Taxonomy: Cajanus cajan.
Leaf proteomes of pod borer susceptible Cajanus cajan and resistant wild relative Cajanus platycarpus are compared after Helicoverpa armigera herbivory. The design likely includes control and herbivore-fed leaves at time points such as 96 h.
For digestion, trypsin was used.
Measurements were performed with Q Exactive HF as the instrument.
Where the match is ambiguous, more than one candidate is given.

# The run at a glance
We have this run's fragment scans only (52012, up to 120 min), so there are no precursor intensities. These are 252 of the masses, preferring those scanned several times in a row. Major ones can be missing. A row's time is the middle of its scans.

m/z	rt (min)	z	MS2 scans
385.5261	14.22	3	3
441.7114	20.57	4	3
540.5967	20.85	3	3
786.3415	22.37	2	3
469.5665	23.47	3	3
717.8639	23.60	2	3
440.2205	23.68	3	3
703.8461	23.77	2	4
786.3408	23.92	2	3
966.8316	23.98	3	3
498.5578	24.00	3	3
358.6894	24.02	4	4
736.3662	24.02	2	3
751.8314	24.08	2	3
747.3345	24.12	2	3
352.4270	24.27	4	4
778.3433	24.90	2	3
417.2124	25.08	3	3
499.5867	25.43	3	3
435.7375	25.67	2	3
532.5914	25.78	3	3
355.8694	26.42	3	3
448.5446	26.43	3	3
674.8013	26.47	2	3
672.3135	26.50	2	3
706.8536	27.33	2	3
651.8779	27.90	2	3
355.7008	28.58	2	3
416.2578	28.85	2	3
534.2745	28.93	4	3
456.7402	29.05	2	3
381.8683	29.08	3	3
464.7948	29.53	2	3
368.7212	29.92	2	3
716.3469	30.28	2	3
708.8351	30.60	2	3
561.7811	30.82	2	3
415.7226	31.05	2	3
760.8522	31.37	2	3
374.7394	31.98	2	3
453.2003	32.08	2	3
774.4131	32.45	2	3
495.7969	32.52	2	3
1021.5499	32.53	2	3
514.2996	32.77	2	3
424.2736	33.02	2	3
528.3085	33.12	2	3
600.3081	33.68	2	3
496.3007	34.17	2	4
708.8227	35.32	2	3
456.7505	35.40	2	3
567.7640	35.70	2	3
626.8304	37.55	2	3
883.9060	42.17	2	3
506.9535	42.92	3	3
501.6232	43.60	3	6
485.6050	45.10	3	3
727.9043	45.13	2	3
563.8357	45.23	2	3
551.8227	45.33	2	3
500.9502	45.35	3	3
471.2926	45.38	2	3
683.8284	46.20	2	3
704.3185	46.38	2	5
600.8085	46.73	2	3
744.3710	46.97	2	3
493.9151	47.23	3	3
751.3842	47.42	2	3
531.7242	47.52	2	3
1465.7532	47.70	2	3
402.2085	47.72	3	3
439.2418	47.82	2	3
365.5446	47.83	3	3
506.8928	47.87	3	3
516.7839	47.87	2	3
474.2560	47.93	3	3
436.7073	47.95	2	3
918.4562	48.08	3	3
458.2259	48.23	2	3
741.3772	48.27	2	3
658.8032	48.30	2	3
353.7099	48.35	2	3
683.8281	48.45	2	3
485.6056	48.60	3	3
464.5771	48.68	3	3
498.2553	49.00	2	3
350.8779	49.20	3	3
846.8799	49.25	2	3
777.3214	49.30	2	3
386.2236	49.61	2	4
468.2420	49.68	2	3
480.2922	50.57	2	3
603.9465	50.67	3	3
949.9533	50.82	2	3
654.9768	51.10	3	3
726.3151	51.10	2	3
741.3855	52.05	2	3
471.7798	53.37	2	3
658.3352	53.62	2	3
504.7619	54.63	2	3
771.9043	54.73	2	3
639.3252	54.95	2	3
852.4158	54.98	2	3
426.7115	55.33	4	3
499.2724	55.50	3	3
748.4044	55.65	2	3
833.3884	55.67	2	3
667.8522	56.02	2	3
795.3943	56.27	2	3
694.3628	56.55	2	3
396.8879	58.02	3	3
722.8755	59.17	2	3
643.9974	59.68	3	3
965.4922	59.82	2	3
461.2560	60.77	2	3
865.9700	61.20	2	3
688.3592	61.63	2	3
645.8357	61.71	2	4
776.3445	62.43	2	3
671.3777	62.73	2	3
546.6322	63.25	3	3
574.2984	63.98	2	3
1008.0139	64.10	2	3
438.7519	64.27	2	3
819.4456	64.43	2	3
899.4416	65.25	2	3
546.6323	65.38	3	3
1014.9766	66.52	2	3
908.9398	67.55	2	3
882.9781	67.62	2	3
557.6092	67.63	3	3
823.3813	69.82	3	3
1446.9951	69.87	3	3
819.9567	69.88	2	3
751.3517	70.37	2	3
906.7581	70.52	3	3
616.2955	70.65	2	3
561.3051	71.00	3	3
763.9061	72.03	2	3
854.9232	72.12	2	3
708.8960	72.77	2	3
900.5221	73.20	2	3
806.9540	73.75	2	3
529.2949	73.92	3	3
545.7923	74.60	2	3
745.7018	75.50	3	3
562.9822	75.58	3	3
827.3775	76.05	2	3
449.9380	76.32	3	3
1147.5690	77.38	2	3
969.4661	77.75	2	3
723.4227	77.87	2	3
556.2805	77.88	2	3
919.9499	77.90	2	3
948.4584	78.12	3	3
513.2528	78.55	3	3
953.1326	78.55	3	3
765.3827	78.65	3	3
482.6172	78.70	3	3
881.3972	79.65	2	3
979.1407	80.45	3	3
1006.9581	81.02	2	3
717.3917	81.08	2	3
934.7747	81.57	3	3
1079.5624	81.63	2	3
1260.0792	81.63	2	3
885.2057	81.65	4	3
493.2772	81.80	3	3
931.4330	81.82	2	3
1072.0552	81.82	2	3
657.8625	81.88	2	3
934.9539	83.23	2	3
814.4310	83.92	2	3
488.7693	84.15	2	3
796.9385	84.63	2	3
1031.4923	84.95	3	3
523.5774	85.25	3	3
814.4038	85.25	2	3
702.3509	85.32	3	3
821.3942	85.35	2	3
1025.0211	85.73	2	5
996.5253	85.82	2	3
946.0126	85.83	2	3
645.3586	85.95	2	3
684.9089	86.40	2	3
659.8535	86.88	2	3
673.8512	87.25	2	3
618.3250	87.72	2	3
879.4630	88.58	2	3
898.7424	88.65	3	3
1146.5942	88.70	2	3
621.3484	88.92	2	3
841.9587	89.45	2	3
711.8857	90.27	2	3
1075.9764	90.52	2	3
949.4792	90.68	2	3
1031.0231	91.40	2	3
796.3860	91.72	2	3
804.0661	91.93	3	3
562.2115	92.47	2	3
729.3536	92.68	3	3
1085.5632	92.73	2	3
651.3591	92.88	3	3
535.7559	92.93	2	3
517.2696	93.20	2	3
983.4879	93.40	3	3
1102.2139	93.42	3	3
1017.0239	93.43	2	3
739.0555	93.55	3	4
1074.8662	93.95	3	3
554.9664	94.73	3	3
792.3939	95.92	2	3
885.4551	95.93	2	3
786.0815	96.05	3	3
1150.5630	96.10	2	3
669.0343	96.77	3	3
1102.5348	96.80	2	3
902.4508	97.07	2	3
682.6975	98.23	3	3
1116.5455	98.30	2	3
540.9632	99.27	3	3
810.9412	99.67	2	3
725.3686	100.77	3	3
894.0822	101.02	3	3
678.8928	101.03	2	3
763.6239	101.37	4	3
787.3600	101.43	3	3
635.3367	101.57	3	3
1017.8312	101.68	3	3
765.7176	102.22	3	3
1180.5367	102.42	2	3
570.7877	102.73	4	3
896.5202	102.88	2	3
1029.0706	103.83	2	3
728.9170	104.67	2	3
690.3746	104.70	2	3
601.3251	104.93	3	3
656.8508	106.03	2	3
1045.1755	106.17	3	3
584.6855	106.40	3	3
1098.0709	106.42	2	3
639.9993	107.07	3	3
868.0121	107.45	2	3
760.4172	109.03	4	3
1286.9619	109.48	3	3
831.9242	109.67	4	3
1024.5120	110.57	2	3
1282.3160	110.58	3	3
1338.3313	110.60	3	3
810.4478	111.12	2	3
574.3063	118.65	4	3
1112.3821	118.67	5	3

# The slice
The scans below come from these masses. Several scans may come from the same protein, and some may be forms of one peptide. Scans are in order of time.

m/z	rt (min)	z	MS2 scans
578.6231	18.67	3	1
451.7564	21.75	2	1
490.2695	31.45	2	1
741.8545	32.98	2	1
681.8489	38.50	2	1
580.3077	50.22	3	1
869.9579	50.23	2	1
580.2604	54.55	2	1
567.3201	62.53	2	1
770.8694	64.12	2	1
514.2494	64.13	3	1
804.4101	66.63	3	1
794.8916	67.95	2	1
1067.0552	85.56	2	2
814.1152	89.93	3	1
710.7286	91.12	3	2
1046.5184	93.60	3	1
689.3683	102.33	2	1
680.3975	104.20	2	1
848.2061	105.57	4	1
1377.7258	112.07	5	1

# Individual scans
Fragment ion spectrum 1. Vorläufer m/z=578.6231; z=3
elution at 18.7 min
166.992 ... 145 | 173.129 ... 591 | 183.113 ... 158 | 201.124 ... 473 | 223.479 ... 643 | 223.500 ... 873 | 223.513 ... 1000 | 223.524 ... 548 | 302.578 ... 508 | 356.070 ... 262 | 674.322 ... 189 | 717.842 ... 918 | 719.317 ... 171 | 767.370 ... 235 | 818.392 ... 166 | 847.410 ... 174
Match: VTVSGEADKKQEEGEK
Certainty: 0.90
Explained peaks: a(2) at 173.13, b(2)-H2O at 183.11, b(2) at 201.12, y(12)++ at 674.32, y(13)++ at 717.84, y(6) at 719.32, y(14)++ at 767.37, y(7) at 847.41

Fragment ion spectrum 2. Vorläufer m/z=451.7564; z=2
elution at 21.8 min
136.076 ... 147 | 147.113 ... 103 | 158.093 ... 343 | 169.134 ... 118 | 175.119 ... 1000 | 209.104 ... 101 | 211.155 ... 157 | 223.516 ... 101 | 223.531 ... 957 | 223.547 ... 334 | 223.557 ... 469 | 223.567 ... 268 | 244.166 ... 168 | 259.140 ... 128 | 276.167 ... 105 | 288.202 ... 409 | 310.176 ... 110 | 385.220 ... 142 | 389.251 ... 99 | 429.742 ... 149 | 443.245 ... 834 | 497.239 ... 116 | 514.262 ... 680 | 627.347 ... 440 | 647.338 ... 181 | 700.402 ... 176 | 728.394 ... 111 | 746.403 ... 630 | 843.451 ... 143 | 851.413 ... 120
Match: RVEELTR
Certainty: 0.99
Explained peaks: y(1)-NH3 at 158.09, y(1) at 175.12, y(2)-NH3 at 259.14, y(2) at 276.17, b(3) at 385.22, y(3) at 389.25, precursor-NH3++ at 443.25, b(4)-NH3 at 497.24, b(4) at 514.26, b(5) at 627.35, y(5) at 647.34, a(6) at 700.40, b(6) at 728.39, y(6) at 746.40

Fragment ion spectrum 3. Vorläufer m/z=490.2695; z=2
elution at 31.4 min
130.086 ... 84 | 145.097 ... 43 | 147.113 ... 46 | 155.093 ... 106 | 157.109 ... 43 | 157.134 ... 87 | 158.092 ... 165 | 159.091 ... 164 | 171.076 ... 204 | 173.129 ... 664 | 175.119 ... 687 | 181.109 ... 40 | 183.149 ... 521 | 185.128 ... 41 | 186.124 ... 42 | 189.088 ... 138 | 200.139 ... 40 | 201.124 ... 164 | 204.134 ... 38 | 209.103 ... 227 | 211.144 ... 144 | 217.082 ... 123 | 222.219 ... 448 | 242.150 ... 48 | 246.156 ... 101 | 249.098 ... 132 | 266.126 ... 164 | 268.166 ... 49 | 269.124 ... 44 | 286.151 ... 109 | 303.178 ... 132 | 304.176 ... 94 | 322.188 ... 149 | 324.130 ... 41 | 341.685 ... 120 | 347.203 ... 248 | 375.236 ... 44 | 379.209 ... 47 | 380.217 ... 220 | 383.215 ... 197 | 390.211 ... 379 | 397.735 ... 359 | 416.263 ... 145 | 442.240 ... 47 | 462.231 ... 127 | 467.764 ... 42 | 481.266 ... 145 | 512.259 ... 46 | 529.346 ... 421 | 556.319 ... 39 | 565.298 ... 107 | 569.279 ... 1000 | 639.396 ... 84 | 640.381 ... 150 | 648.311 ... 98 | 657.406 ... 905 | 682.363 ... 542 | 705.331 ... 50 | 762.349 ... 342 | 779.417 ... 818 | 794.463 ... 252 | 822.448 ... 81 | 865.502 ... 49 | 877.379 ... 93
Match: SIPLGEHAR
Certainty: 0.99
Explained peaks: y(1)-H2O at 157.11, y(1)-NH3 at 158.09, a(2) at 173.13, y(1) at 175.12, int(HA-CO) at 181.11, int(IP-CO) at 183.15, b(2) at 201.12, int(HA) at 209.10, int(IP) at 211.14, y(2) at 246.16, int(PLG) at 268.17, int(GEH) at 324.13, y(6)++ at 341.69, y(3) at 383.22, y(7)++ at 390.21, precursor-H2O++ at 481.27, y(4) at 512.26, y(5) at 569.28, y(6) at 682.36, y(7) at 779.42
Apparently also in the isolation window: LAHQLIQR, charge 2, m/z 489.80; its peaks: b(2) at 185.13, y(2) at 303.18, b(3) at 322.19, y(3) at 416.26, y(4) at 529.35, y(5) at 657.41, y(6) at 794.46, y(7) at 865.50

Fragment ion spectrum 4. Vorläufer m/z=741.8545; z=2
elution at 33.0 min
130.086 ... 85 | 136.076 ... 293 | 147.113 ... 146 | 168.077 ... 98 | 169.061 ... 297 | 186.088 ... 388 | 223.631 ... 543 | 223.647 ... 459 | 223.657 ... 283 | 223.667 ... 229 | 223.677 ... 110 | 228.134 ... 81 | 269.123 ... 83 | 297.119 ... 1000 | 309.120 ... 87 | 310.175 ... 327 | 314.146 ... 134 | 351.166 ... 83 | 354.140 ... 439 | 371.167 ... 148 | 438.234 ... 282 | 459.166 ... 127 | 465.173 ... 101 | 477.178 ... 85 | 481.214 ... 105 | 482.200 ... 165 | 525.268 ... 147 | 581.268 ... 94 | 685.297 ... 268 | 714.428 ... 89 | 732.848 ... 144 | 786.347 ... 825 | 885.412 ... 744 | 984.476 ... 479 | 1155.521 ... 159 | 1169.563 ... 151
Match: QGQGQVVTC(cam)SGAYK
Certainty: 0.99
Explained peaks: y(1)-NH3 at 130.09, imm Y at 136.08, y(1) at 147.11, b(2)-H2O at 168.08, b(2)-NH3 at 169.06, b(2) at 186.09, int(QV) at 228.13, b(3)-NH3 at 297.12, y(2) at 310.18, b(3) at 314.15, b(4)-NH3 at 354.14, b(4) at 371.17, y(4) at 438.23, b(5)-H2O at 481.21, b(5)-NH3 at 482.20, y(5) at 525.27, b(6)-NH3 at 581.27, y(6) at 685.30, precursor-H2O++ at 732.85, y(7) at 786.35, y(8) at 885.41, y(9) at 984.48, b(12)-H2O at 1155.52, y(11) at 1169.56

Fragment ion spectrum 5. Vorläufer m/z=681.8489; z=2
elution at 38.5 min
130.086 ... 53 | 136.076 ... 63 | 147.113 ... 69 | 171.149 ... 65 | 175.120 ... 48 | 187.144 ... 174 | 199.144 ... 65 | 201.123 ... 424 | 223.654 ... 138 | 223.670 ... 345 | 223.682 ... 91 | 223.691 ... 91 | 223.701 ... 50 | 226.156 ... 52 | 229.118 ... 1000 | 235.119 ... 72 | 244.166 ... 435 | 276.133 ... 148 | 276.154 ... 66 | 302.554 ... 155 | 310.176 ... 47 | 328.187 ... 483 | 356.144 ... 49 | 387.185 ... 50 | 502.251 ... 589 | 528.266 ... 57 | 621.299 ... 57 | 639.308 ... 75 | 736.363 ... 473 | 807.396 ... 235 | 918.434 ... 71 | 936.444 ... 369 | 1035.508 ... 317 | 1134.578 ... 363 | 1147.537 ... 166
Match: unknown

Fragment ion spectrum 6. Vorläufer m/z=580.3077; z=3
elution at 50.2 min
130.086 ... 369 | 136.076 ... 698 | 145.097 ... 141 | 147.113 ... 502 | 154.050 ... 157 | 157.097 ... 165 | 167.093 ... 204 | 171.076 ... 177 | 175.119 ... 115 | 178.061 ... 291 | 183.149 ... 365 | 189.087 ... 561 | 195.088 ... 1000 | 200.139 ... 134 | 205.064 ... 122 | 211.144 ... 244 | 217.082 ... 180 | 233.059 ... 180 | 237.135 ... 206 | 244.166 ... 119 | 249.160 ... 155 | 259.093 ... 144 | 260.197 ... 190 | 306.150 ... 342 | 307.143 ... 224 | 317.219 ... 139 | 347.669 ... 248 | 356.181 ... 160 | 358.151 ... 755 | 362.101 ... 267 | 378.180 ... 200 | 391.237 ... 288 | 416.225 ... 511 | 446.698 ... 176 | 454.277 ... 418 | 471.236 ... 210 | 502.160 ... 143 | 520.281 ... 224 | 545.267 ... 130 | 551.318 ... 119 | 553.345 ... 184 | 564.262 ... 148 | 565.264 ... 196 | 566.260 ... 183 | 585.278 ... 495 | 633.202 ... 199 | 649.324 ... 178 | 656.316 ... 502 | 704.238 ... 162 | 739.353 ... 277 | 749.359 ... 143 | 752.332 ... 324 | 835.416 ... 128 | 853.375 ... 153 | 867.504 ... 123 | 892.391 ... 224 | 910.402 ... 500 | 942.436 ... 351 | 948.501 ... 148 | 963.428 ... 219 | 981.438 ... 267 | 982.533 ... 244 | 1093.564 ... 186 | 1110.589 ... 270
Match: VGSGTNIQDNSLVHVAK
Certainty: 0.99
Explained peaks: y(1)-NH3 at 130.09, y(1) at 147.11, b(2) at 157.10, y(2)-H2O at 200.14, y(3) at 317.22, y(4) at 454.28, y(5) at 553.35, y(8) at 867.50, y(9) at 982.53, y(10)-NH3 at 1093.56, y(10) at 1110.59

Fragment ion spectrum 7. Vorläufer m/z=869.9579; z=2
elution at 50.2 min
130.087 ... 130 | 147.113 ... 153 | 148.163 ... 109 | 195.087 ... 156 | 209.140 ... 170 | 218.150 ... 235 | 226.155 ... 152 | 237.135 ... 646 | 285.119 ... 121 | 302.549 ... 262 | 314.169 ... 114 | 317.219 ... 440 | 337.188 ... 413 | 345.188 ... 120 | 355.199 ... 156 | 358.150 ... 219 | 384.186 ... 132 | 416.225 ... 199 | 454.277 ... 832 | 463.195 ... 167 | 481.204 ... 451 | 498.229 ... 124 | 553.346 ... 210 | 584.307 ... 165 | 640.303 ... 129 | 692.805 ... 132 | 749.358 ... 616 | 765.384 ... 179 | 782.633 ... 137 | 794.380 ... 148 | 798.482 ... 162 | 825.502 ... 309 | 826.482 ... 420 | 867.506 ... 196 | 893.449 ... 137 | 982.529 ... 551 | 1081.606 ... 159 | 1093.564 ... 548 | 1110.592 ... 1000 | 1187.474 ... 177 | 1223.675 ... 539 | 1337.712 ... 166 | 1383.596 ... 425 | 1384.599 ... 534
Same neutral mass as scan 6, in a different charge state and at about the same time. The peaks in common include scan 6's y(1), y(3), y(4), y(5), y(8), y(9) and y(10).
Match: VGSGTNIQDNSLVHVAK
Certainty: 0.99
Explained peaks: y(1)-NH3 at 130.09, y(1) at 147.11, int(VH-CO) at 209.14, y(2) at 218.15, int(VH) at 237.14, y(3) at 317.22, b(5)-H2O at 384.19, y(4) at 454.28, b(6)-H2O at 498.23, y(5) at 553.35, y(8) at 867.51, y(9) at 982.53, y(10)-NH3 at 1093.56, y(10) at 1110.59, y(11) at 1223.68, y(12) at 1337.71

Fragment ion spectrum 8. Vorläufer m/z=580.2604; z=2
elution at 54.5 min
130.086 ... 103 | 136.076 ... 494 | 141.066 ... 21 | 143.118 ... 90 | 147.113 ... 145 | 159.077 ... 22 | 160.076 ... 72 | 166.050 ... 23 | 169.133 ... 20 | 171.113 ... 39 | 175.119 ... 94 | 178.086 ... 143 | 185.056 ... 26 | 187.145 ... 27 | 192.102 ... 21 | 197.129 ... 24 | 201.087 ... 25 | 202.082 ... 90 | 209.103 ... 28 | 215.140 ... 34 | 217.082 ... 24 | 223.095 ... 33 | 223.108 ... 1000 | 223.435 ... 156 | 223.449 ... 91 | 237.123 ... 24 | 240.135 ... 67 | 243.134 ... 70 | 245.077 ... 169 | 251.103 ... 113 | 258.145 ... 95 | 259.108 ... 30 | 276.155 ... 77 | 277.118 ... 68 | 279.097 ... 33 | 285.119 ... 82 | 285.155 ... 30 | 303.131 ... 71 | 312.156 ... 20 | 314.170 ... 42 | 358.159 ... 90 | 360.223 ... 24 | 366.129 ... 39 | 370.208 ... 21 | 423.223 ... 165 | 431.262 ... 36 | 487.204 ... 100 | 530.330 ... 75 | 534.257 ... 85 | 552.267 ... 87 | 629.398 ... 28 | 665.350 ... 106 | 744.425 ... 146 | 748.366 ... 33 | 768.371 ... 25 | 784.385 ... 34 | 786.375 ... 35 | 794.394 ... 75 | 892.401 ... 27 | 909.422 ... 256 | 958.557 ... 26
Match: SYDEIEFEK
Certainty: 0.99
Explained peaks: y(1)-NH3 at 130.09, imm Y at 136.08, y(1) at 147.11, int(EI-CO) at 215.14, int(DE-CO) at 217.08, a(2) at 223.11, int(EI) at 243.13, int(DE) at 245.08, b(2) at 251.10, y(2)-H2O at 258.15, int(EF-H2O) at 259.11, y(2) at 276.16, int(EF) at 277.12, int(YD) at 279.10, int(DEI) at 358.16, b(3) at 366.13, y(3) at 423.22, int(DEIE) at 487.20, y(4)-H2O at 534.26, y(4) at 552.27, y(5) at 665.35, y(6) at 794.39, y(7)-NH3 at 892.40, y(7) at 909.42

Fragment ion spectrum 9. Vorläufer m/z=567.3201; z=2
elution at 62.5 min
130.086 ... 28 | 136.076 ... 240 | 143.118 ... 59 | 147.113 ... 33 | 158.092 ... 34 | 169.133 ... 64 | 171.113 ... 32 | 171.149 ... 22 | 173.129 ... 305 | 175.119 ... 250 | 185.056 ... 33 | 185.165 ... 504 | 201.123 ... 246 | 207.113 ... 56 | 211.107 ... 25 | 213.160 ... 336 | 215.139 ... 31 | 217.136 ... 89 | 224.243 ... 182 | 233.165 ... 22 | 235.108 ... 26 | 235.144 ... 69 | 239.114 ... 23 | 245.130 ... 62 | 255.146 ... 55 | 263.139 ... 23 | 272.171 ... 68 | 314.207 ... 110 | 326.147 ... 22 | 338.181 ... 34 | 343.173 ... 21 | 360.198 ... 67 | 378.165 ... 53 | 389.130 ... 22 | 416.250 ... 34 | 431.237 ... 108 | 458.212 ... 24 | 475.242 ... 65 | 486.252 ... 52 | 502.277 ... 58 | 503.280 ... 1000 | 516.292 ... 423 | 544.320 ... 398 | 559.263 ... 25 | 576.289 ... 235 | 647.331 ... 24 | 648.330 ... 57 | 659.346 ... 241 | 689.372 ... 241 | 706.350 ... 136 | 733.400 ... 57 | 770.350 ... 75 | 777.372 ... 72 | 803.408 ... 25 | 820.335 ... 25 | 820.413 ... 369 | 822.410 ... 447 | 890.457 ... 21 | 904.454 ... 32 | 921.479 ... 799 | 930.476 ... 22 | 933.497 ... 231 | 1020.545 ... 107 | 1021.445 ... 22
Match: IVVYDLAGQR
Certainty: 0.99
Explained peaks: imm Y at 136.08, y(1)-NH3 at 158.09, y(1) at 175.12, a(2) at 185.17, b(2) at 213.16, int(VY-CO) at 235.14, int(VY) at 263.14, y(3)-NH3 at 343.17, y(3) at 360.20, int(VYD) at 378.17, y(4) at 431.24, y(5) at 544.32, y(6) at 659.35, y(7) at 822.41, y(8)-NH3 at 904.45, y(8) at 921.48, y(9) at 1020.55

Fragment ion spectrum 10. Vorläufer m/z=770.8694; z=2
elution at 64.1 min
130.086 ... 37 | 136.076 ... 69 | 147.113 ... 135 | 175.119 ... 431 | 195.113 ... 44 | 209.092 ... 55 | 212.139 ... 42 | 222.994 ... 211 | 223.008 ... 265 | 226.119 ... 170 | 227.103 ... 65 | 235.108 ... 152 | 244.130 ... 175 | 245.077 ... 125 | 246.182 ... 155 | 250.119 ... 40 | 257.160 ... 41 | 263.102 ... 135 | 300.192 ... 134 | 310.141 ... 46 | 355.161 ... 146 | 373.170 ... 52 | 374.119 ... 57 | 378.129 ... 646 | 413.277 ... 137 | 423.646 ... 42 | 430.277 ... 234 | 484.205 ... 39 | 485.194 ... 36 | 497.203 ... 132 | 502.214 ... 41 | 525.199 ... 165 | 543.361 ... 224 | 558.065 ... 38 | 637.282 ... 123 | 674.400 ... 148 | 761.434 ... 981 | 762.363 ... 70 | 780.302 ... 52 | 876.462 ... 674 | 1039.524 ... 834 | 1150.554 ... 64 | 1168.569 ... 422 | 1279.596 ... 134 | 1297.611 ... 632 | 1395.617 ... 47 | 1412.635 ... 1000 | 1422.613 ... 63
Match: KDEEYDSMLGVVR
Certainty: 0.99
Explained peaks: imm Y at 136.08, y(1) at 175.12, b(2)-H2O at 226.12, b(2)-NH3 at 227.10, b(2) at 244.13, int(DE) at 245.08, y(2)-NH3 at 257.16, b(3)-H2O at 355.16, b(3) at 373.17, int(DEE) at 374.12, y(4) at 430.28, b(4)-H2O at 484.21, b(4) at 502.21, y(5) at 543.36, y(6) at 674.40, y(7) at 761.43, precursor-NH3++ at 762.36, b(6) at 780.30, y(8) at 876.46, y(9) at 1039.52, y(10)-H2O at 1150.55, y(10) at 1168.57, y(11)-H2O at 1279.60, y(11) at 1297.61, y(12)-NH3 at 1395.62, y(12) at 1412.64

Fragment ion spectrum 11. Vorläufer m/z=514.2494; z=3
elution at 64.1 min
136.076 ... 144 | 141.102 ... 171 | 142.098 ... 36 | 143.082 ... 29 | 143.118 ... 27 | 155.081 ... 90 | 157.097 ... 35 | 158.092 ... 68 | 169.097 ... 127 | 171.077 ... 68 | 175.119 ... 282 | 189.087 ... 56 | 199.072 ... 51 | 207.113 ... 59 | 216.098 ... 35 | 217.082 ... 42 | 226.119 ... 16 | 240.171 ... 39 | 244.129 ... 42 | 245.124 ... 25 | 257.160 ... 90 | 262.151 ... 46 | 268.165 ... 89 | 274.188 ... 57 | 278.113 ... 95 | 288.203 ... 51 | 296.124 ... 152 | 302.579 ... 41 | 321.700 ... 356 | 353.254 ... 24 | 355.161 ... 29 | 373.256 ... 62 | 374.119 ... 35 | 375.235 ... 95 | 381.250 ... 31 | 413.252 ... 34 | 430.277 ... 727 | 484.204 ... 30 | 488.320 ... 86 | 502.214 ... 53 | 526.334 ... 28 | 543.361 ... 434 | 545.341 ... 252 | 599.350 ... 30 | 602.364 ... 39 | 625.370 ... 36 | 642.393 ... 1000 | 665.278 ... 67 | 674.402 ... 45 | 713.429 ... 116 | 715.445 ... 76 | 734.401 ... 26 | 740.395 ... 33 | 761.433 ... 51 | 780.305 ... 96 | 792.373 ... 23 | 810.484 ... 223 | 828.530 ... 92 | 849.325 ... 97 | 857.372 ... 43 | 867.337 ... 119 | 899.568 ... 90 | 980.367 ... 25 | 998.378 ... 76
The same neutral mass as scan 10, at another charge and at about the same time. Recurring here: that scan's b(2), b(4), b(6), y(1), y(4), y(5), y(6) and y(7).
Match: KDEEYDSMLGVVR
Certainty: 0.99
Explained peaks: imm Y at 136.08, y(1)-NH3 at 158.09, y(1) at 175.12, b(2)-H2O at 226.12, b(2) at 244.13, y(2)-NH3 at 257.16, y(2) at 274.19, b(3)-H2O at 355.16, y(3) at 373.26, int(DEE) at 374.12, y(4)-NH3 at 413.25, y(4) at 430.28, b(4)-H2O at 484.20, b(4) at 502.21, y(5)-NH3 at 526.33, y(5) at 543.36, b(5) at 665.28, y(6) at 674.40, y(7) at 761.43, b(6) at 780.31, b(7)-H2O at 849.33, b(7) at 867.34, b(8)-H2O at 980.37, b(8) at 998.38
Apparently also in the isolation window: KAILNLSLR, charge 2, m/z 514.34; its peaks: y(2) at 288.20, y(3) at 375.24, y(4) at 488.32, y(5) at 602.36, y(6) at 715.45, y(7) at 828.53, y(8) at 899.57

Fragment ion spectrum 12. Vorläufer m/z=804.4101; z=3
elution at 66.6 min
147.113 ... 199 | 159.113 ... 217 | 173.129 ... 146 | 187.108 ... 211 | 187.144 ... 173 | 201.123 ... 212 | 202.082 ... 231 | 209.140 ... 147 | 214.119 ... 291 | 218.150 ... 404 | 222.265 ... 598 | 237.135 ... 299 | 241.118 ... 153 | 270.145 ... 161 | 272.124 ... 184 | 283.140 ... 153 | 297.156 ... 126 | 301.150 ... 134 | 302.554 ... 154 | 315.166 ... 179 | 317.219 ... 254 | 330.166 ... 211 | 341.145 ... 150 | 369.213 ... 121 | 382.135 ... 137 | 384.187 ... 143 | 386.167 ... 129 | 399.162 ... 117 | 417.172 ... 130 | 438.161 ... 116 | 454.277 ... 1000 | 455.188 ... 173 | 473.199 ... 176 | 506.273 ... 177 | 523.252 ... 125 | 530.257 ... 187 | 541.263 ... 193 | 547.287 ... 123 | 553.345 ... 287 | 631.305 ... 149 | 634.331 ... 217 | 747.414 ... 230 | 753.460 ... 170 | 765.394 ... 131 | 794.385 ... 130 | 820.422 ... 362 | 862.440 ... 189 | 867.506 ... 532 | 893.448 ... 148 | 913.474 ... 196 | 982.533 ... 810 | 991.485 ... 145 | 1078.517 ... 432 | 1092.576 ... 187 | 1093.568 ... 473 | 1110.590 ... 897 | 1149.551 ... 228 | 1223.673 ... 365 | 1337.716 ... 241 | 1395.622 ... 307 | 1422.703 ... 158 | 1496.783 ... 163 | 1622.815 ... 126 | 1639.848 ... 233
Compared with scan 6, this peptide measures about 672.31 Da heavier. The peaks in common include that scan's y(1), y(3), y(4), y(5), y(8), y(9) and y(10).
Match: GDVNSISVGSGTNIQDNSLVHVAK
Certainty: 0.99
Explained peaks: y(1) at 147.11, y(3)++ at 159.11, int(SV) at 187.11, y(2)-NH3 at 201.12, int(NS) at 202.08, int(VH-CO) at 209.14, int(VN) at 214.12, y(2) at 218.15, int(VH) at 237.14, b(3) at 272.12, int(VNS-H2O) at 283.14, int(NSI-H2O) at 297.16, int(VNS) at 301.15, int(NSI) at 315.17, y(3) at 317.22, b(4) at 386.17, y(4) at 454.28, b(5)-H2O at 455.19, b(5) at 473.20, y(10)-NH3++ at 547.29, y(5) at 553.35, y(7) at 753.46, y(16)++ at 820.42, y(8) at 867.51, y(18)++ at 913.47, y(9) at 982.53, y(10)-H2O at 1092.58, y(10)-NH3 at 1093.57, y(10) at 1110.59, y(11) at 1223.67, y(12) at 1337.72, y(16)-NH3 at 1622.82, y(16) at 1639.85
Apparently also in the isolation window: TLDMASEDLGAPAYR, charge 2, m/z 805.38; its peaks: b(3) at 330.17, y(4) at 506.27, y(6) at 634.33, y(7) at 747.41, y(8) at 862.44, y(9) at 991.49, y(10) at 1078.52, y(11) at 1149.55, y(13) at 1395.62

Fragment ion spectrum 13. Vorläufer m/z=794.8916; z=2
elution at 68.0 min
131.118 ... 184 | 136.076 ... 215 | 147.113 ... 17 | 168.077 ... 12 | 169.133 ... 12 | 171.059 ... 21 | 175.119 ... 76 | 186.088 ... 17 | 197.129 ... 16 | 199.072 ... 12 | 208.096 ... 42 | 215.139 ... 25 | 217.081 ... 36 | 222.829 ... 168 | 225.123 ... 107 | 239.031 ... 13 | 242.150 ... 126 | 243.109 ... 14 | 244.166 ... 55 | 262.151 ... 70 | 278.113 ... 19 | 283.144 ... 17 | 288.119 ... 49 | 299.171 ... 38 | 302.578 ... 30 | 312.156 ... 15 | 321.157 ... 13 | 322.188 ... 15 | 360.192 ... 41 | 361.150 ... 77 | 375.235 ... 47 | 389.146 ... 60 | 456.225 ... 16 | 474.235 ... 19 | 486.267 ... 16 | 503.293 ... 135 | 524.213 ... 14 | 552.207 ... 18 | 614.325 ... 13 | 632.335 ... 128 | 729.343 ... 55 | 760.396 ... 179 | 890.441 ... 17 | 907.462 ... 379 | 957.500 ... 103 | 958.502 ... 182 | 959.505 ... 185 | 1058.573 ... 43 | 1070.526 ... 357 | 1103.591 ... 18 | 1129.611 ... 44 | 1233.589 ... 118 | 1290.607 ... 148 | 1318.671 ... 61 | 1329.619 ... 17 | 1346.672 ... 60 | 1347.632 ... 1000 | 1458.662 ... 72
Match: LQGGYYFQEQLSR
Certainty: 0.99
Explained peaks: imm Y at 136.08, y(1) at 175.12, int(QG) at 186.09, b(2)-NH3 at 225.12, b(2) at 242.15, int(QGG) at 243.11, y(2) at 262.15, int(GGY) at 278.11, b(3) at 299.17, y(3) at 375.24, y(4)-NH3 at 486.27, y(4) at 503.29, y(5)-H2O at 614.33, y(5) at 632.34, y(12)-H2O++ at 729.34, y(6) at 760.40, y(7)-NH3 at 890.44, y(7) at 907.46, y(8) at 1070.53, y(9) at 1233.59, y(10) at 1290.61, y(11)-H2O at 1329.62, y(11) at 1347.63, y(12)-NH3 at 1458.66

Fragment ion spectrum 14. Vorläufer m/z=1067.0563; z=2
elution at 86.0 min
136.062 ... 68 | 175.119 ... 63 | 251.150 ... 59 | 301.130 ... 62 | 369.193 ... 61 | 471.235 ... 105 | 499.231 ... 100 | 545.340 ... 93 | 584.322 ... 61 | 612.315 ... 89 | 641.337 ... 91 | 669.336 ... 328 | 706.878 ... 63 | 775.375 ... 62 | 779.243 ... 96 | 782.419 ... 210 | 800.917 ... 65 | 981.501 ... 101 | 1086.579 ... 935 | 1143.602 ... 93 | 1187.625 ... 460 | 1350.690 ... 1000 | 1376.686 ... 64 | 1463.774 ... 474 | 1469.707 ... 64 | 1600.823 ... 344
Match: no reliable match

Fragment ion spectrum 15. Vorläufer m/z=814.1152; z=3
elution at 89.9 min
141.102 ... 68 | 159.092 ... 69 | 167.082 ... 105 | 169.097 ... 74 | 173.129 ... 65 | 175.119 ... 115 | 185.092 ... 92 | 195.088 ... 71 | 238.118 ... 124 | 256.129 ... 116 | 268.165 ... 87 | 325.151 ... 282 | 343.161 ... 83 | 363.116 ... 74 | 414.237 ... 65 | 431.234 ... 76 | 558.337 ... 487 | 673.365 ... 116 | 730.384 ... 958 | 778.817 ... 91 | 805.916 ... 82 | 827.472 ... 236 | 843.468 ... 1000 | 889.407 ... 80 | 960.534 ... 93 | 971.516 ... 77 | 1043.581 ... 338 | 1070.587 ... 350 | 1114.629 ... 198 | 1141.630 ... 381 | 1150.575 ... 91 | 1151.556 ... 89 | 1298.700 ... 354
Match: APVVDKDVFVAPSASIIGDVQVGR as its M+1 isotope
Certainty: 0.99
Explained peaks: a(2) at 141.10, int(PS-H2O) at 167.08, b(2) at 169.10, y(1) at 175.12, int(PS) at 185.09, int(APS-H2O) at 238.12, int(APS) at 256.13, b(3) at 268.17, int(DVQ) at 343.16, y(5) at 558.34, y(6) at 673.37, y(7) at 730.38, y(8) at 843.47, b(9) at 971.52, y(10) at 1043.58, b(10) at 1070.59, y(11) at 1114.63, b(11) at 1141.63, y(13) at 1298.70

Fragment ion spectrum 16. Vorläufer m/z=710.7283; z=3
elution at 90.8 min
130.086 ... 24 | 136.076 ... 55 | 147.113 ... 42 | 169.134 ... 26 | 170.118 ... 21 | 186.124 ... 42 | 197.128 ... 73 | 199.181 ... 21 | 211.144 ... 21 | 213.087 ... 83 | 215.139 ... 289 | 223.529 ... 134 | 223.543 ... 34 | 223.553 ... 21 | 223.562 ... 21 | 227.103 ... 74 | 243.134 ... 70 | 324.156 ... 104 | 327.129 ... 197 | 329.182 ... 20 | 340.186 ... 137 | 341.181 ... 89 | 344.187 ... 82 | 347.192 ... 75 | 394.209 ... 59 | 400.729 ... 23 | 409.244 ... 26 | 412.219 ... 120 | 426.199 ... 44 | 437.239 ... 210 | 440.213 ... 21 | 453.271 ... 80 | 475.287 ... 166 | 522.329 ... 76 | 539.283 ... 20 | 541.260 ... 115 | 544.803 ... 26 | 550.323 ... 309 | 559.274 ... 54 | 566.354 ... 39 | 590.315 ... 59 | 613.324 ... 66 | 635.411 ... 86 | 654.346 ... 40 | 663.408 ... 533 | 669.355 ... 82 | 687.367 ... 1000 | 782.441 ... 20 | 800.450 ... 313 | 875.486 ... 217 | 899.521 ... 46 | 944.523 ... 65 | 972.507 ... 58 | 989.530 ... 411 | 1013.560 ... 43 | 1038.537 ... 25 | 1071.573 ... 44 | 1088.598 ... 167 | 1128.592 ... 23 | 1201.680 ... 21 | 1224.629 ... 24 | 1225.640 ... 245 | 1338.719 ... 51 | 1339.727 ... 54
Match: EIPPELILPDNVLPDKAEK
Certainty: 0.99
Explained peaks: y(1)-NH3 at 130.09, y(1) at 147.11, int(IP) at 211.14, int(PD) at 213.09, a(2) at 215.14, int(PE) at 227.10, b(2) at 243.13, int(PPE) at 324.16, int(PDN) at 327.13, y(3)-H2O at 329.18, b(3) at 340.19, int(PDK) at 341.18, y(6)++ at 344.19, y(3) at 347.19, y(7)++ at 400.73, a(4) at 409.24, int(PDKA) at 412.22, int(PDNV) at 426.20, b(4) at 437.24, int(LPDN) at 440.21, int(PELI) at 453.27, y(4) at 475.29, int(PDNVL) at 539.28, int(PDKAE) at 541.26, int(PPELI) at 550.32, int(PELIL) at 566.35, y(5) at 590.32, y(11)++ at 613.32, int(PPELIL) at 663.41, y(6)-H2O at 669.36, y(6) at 687.37, y(7)-H2O at 782.44, y(7) at 800.45, y(8) at 899.52, y(17)++ at 944.52, y(9) at 1013.56, y(10) at 1128.59, y(11) at 1225.64, y(12) at 1338.72, y(12) isotope at 1339.73

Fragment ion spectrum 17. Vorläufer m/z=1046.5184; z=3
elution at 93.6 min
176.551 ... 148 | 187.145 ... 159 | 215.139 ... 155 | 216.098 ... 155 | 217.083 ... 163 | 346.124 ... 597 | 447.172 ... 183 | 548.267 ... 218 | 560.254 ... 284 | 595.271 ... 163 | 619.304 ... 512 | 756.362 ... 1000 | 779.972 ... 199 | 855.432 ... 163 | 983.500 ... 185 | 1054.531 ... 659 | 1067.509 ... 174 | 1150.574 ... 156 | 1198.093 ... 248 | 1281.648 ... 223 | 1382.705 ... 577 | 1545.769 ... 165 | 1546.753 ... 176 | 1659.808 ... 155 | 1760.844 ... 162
Match: LTSEEIAFISQSATNYTNLAQVHAAENSK
Certainty: 0.99
Explained peaks: a(2) at 187.15, b(2) at 215.14, int(SQ) at 216.10, int(SE) at 217.08, int(SEE) at 346.12, int(TSEE) at 447.17, y(5) at 548.27, b(5) at 560.25, y(6) at 619.30, y(7) at 756.36, y(8) at 855.43, y(9) at 983.50, y(10) at 1054.53, y(20)++ at 1067.51, y(11)-NH3 at 1150.57, y(12) at 1281.65, y(13) at 1382.71, y(14) at 1545.77, y(15) at 1659.81, y(16) at 1760.84

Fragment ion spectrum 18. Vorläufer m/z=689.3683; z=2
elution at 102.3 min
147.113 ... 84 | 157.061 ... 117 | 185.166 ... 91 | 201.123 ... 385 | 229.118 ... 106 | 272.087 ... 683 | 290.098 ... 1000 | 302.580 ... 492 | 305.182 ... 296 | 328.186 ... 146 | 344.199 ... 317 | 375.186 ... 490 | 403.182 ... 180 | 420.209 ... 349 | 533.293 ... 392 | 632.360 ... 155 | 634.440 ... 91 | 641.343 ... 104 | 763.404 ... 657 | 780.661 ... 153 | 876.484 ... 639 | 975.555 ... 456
Match: SSDIVLMVLDASK
Certainty: 0.99
Explained peaks: y(1) at 147.11, b(2)-H2O at 157.06, int(DI-CO) at 201.12, int(DI) at 229.12, b(3)-H2O at 272.09, b(3) at 290.10, y(3) at 305.18, int(DIV) at 328.19, int(VLM) at 344.20, a(4) at 375.19, b(4) at 403.18, y(4) at 420.21, y(5) at 533.29, y(6) at 632.36, y(7) at 763.40, y(8) at 876.48, y(9) at 975.56

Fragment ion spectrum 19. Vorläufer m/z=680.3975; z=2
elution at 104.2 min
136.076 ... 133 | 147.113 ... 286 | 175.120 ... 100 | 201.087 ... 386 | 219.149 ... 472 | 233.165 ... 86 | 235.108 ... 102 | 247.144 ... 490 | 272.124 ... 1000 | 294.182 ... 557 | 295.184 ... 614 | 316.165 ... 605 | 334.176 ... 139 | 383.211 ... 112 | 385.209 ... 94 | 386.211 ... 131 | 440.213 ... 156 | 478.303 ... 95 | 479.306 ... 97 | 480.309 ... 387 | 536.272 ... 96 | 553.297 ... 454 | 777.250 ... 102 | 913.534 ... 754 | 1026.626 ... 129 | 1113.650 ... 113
Match: VFSLPDLNLITK
Certainty: 0.90
Explained peaks: y(1) at 147.11, a(2) at 219.15, b(2) at 247.14, b(3)-H2O at 316.17, b(3) at 334.18, int(PDLN) at 440.21, int(PDLNL) at 553.30, y(8) at 913.53, y(9) at 1026.63, y(10) at 1113.65

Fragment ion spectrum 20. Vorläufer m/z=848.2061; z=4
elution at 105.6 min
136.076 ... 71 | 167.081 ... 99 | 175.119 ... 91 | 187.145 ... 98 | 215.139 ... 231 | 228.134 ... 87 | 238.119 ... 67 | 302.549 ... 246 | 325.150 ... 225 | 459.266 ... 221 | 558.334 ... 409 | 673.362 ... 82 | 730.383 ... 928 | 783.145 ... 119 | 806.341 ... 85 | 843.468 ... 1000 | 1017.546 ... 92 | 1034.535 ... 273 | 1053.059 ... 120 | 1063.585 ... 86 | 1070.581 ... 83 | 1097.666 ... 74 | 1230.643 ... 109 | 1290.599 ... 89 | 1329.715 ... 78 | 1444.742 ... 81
Match: TLMNIFDKAPVVDKDVFVAPSASVIGDVQVGR as its M+2 isotope
Certainty: 0.65
Lower-ranked matches: TLMNVFDKAPVVDKDVFVAPSASIIGDVQVGR as its M+2 isotope, probability 0.20
Another sequence also explains some of the peaks.
Explained peaks under the best match: y(1) at 175.12, a(2) at 187.15, b(2) at 215.14, int(NI) at 228.13, y(4) at 459.27, y(5) at 558.33, y(6) at 673.36, y(7) at 730.38, y(8) at 843.47, b(9) at 1034.54, y(21)-H2O++ at 1070.58, b(11) at 1230.64, b(12) at 1329.72, b(13) at 1444.74

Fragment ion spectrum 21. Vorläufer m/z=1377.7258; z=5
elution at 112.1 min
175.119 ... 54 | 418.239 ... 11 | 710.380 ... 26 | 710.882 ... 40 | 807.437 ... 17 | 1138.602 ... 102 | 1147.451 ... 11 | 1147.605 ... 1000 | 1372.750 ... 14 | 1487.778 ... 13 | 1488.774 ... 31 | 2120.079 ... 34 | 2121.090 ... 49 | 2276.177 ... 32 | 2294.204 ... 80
Match: not identified

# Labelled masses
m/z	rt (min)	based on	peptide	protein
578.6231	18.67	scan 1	VTVSGEADKKQEEGEK	Dehydrin COR47 (A0A151TD44)
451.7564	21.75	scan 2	RVEELTR	DNA damage-binding protein 1 (A0A151TKQ0)
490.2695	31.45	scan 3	SIPLGEHAR	DNA damage-binding protein 1 (A0A151TKQ0)
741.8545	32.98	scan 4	QGQGQVVTC(cam)SGAYK	DNA damage-binding protein 1 (A0A151TKQ0)
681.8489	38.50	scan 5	not assigned	-
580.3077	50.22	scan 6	VGSGTNIQDNSLVHVAK	Uncharacterized protein DDB-G0288155 (A0A151TC15)
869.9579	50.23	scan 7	VGSGTNIQDNSLVHVAK	Uncharacterized protein DDB-G0288155 (A0A151TC15)
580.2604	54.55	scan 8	SYDEIEFEK	Uncharacterized protein DDB-G0288155 (A0A151TC15)
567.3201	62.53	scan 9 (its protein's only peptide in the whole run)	IVVYDLAGQR	Aspartic proteinase-like protein 2 (A0A151SAH4) (rests on one peptide)
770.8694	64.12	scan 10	KDEEYDSMLGVVR	Uncharacterized protein DDB-G0288155 (A0A151TC15)
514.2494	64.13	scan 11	KDEEYDSMLGVVR	Uncharacterized protein DDB-G0288155 (A0A151TC15)
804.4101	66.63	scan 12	GDVNSISVGSGTNIQDNSLVHVAK	Uncharacterized protein DDB-G0288155 (A0A151TC15)
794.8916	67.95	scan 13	LQGGYYFQEQLSR	Uncharacterized protein DDB-G0288155 (A0A151TC15)
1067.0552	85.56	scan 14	not assigned	-
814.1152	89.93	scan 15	APVVDKDVFVAPSASIIGDVQVGR as its M+1 isotope	Uncharacterized protein DDB-G0288155 (A0A151TC15)
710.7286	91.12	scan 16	EIPPELILPDNVLPDKAEK	Uncharacterized protein DDB-G0288155 (A0A151TC15)
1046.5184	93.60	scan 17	LTSEEIAFISQSATNYTNLAQVHAAENSK	Uncharacterized protein DDB-G0288155 (A0A151TC15)
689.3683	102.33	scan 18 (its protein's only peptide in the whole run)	SSDIVLMVLDASK	GTP-binding protein C02F5.3 (A0A151QZF3) (rests on one peptide)
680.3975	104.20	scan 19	VFSLPDLNLITK	DNA damage-binding protein 1 (A0A151TKQ0)
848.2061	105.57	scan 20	TLMNIFDKAPVVDKDVFVAPSASVIGDVQVGR as its M+2 isotope (uncertain)	a variant or close relative of Uncharacterized protein DDB-G0288155 (A0A151TC15), if the peptide is right
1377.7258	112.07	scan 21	not assigned	-

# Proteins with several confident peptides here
- Scans 2, 3, 4 and 19: 4 peptides of DNA damage-binding protein 1 (KK1_023943, A0A151TKQ0). These scans cover residues 362-375, 562-573, 708-716 and 1035-1041 of its 1043 residues.
- Scans 6, 7, 8, 10, 11, 12, 13, 15, 16 and 17: 8 peptides of Uncharacterized protein DDB-G0288155 (KK1_019202, A0A151TC15). These scans cover residues 29-41, 52-75, 87-110, 192-229 and 238-269 of its 273 residues. Scan 20 may belong here too.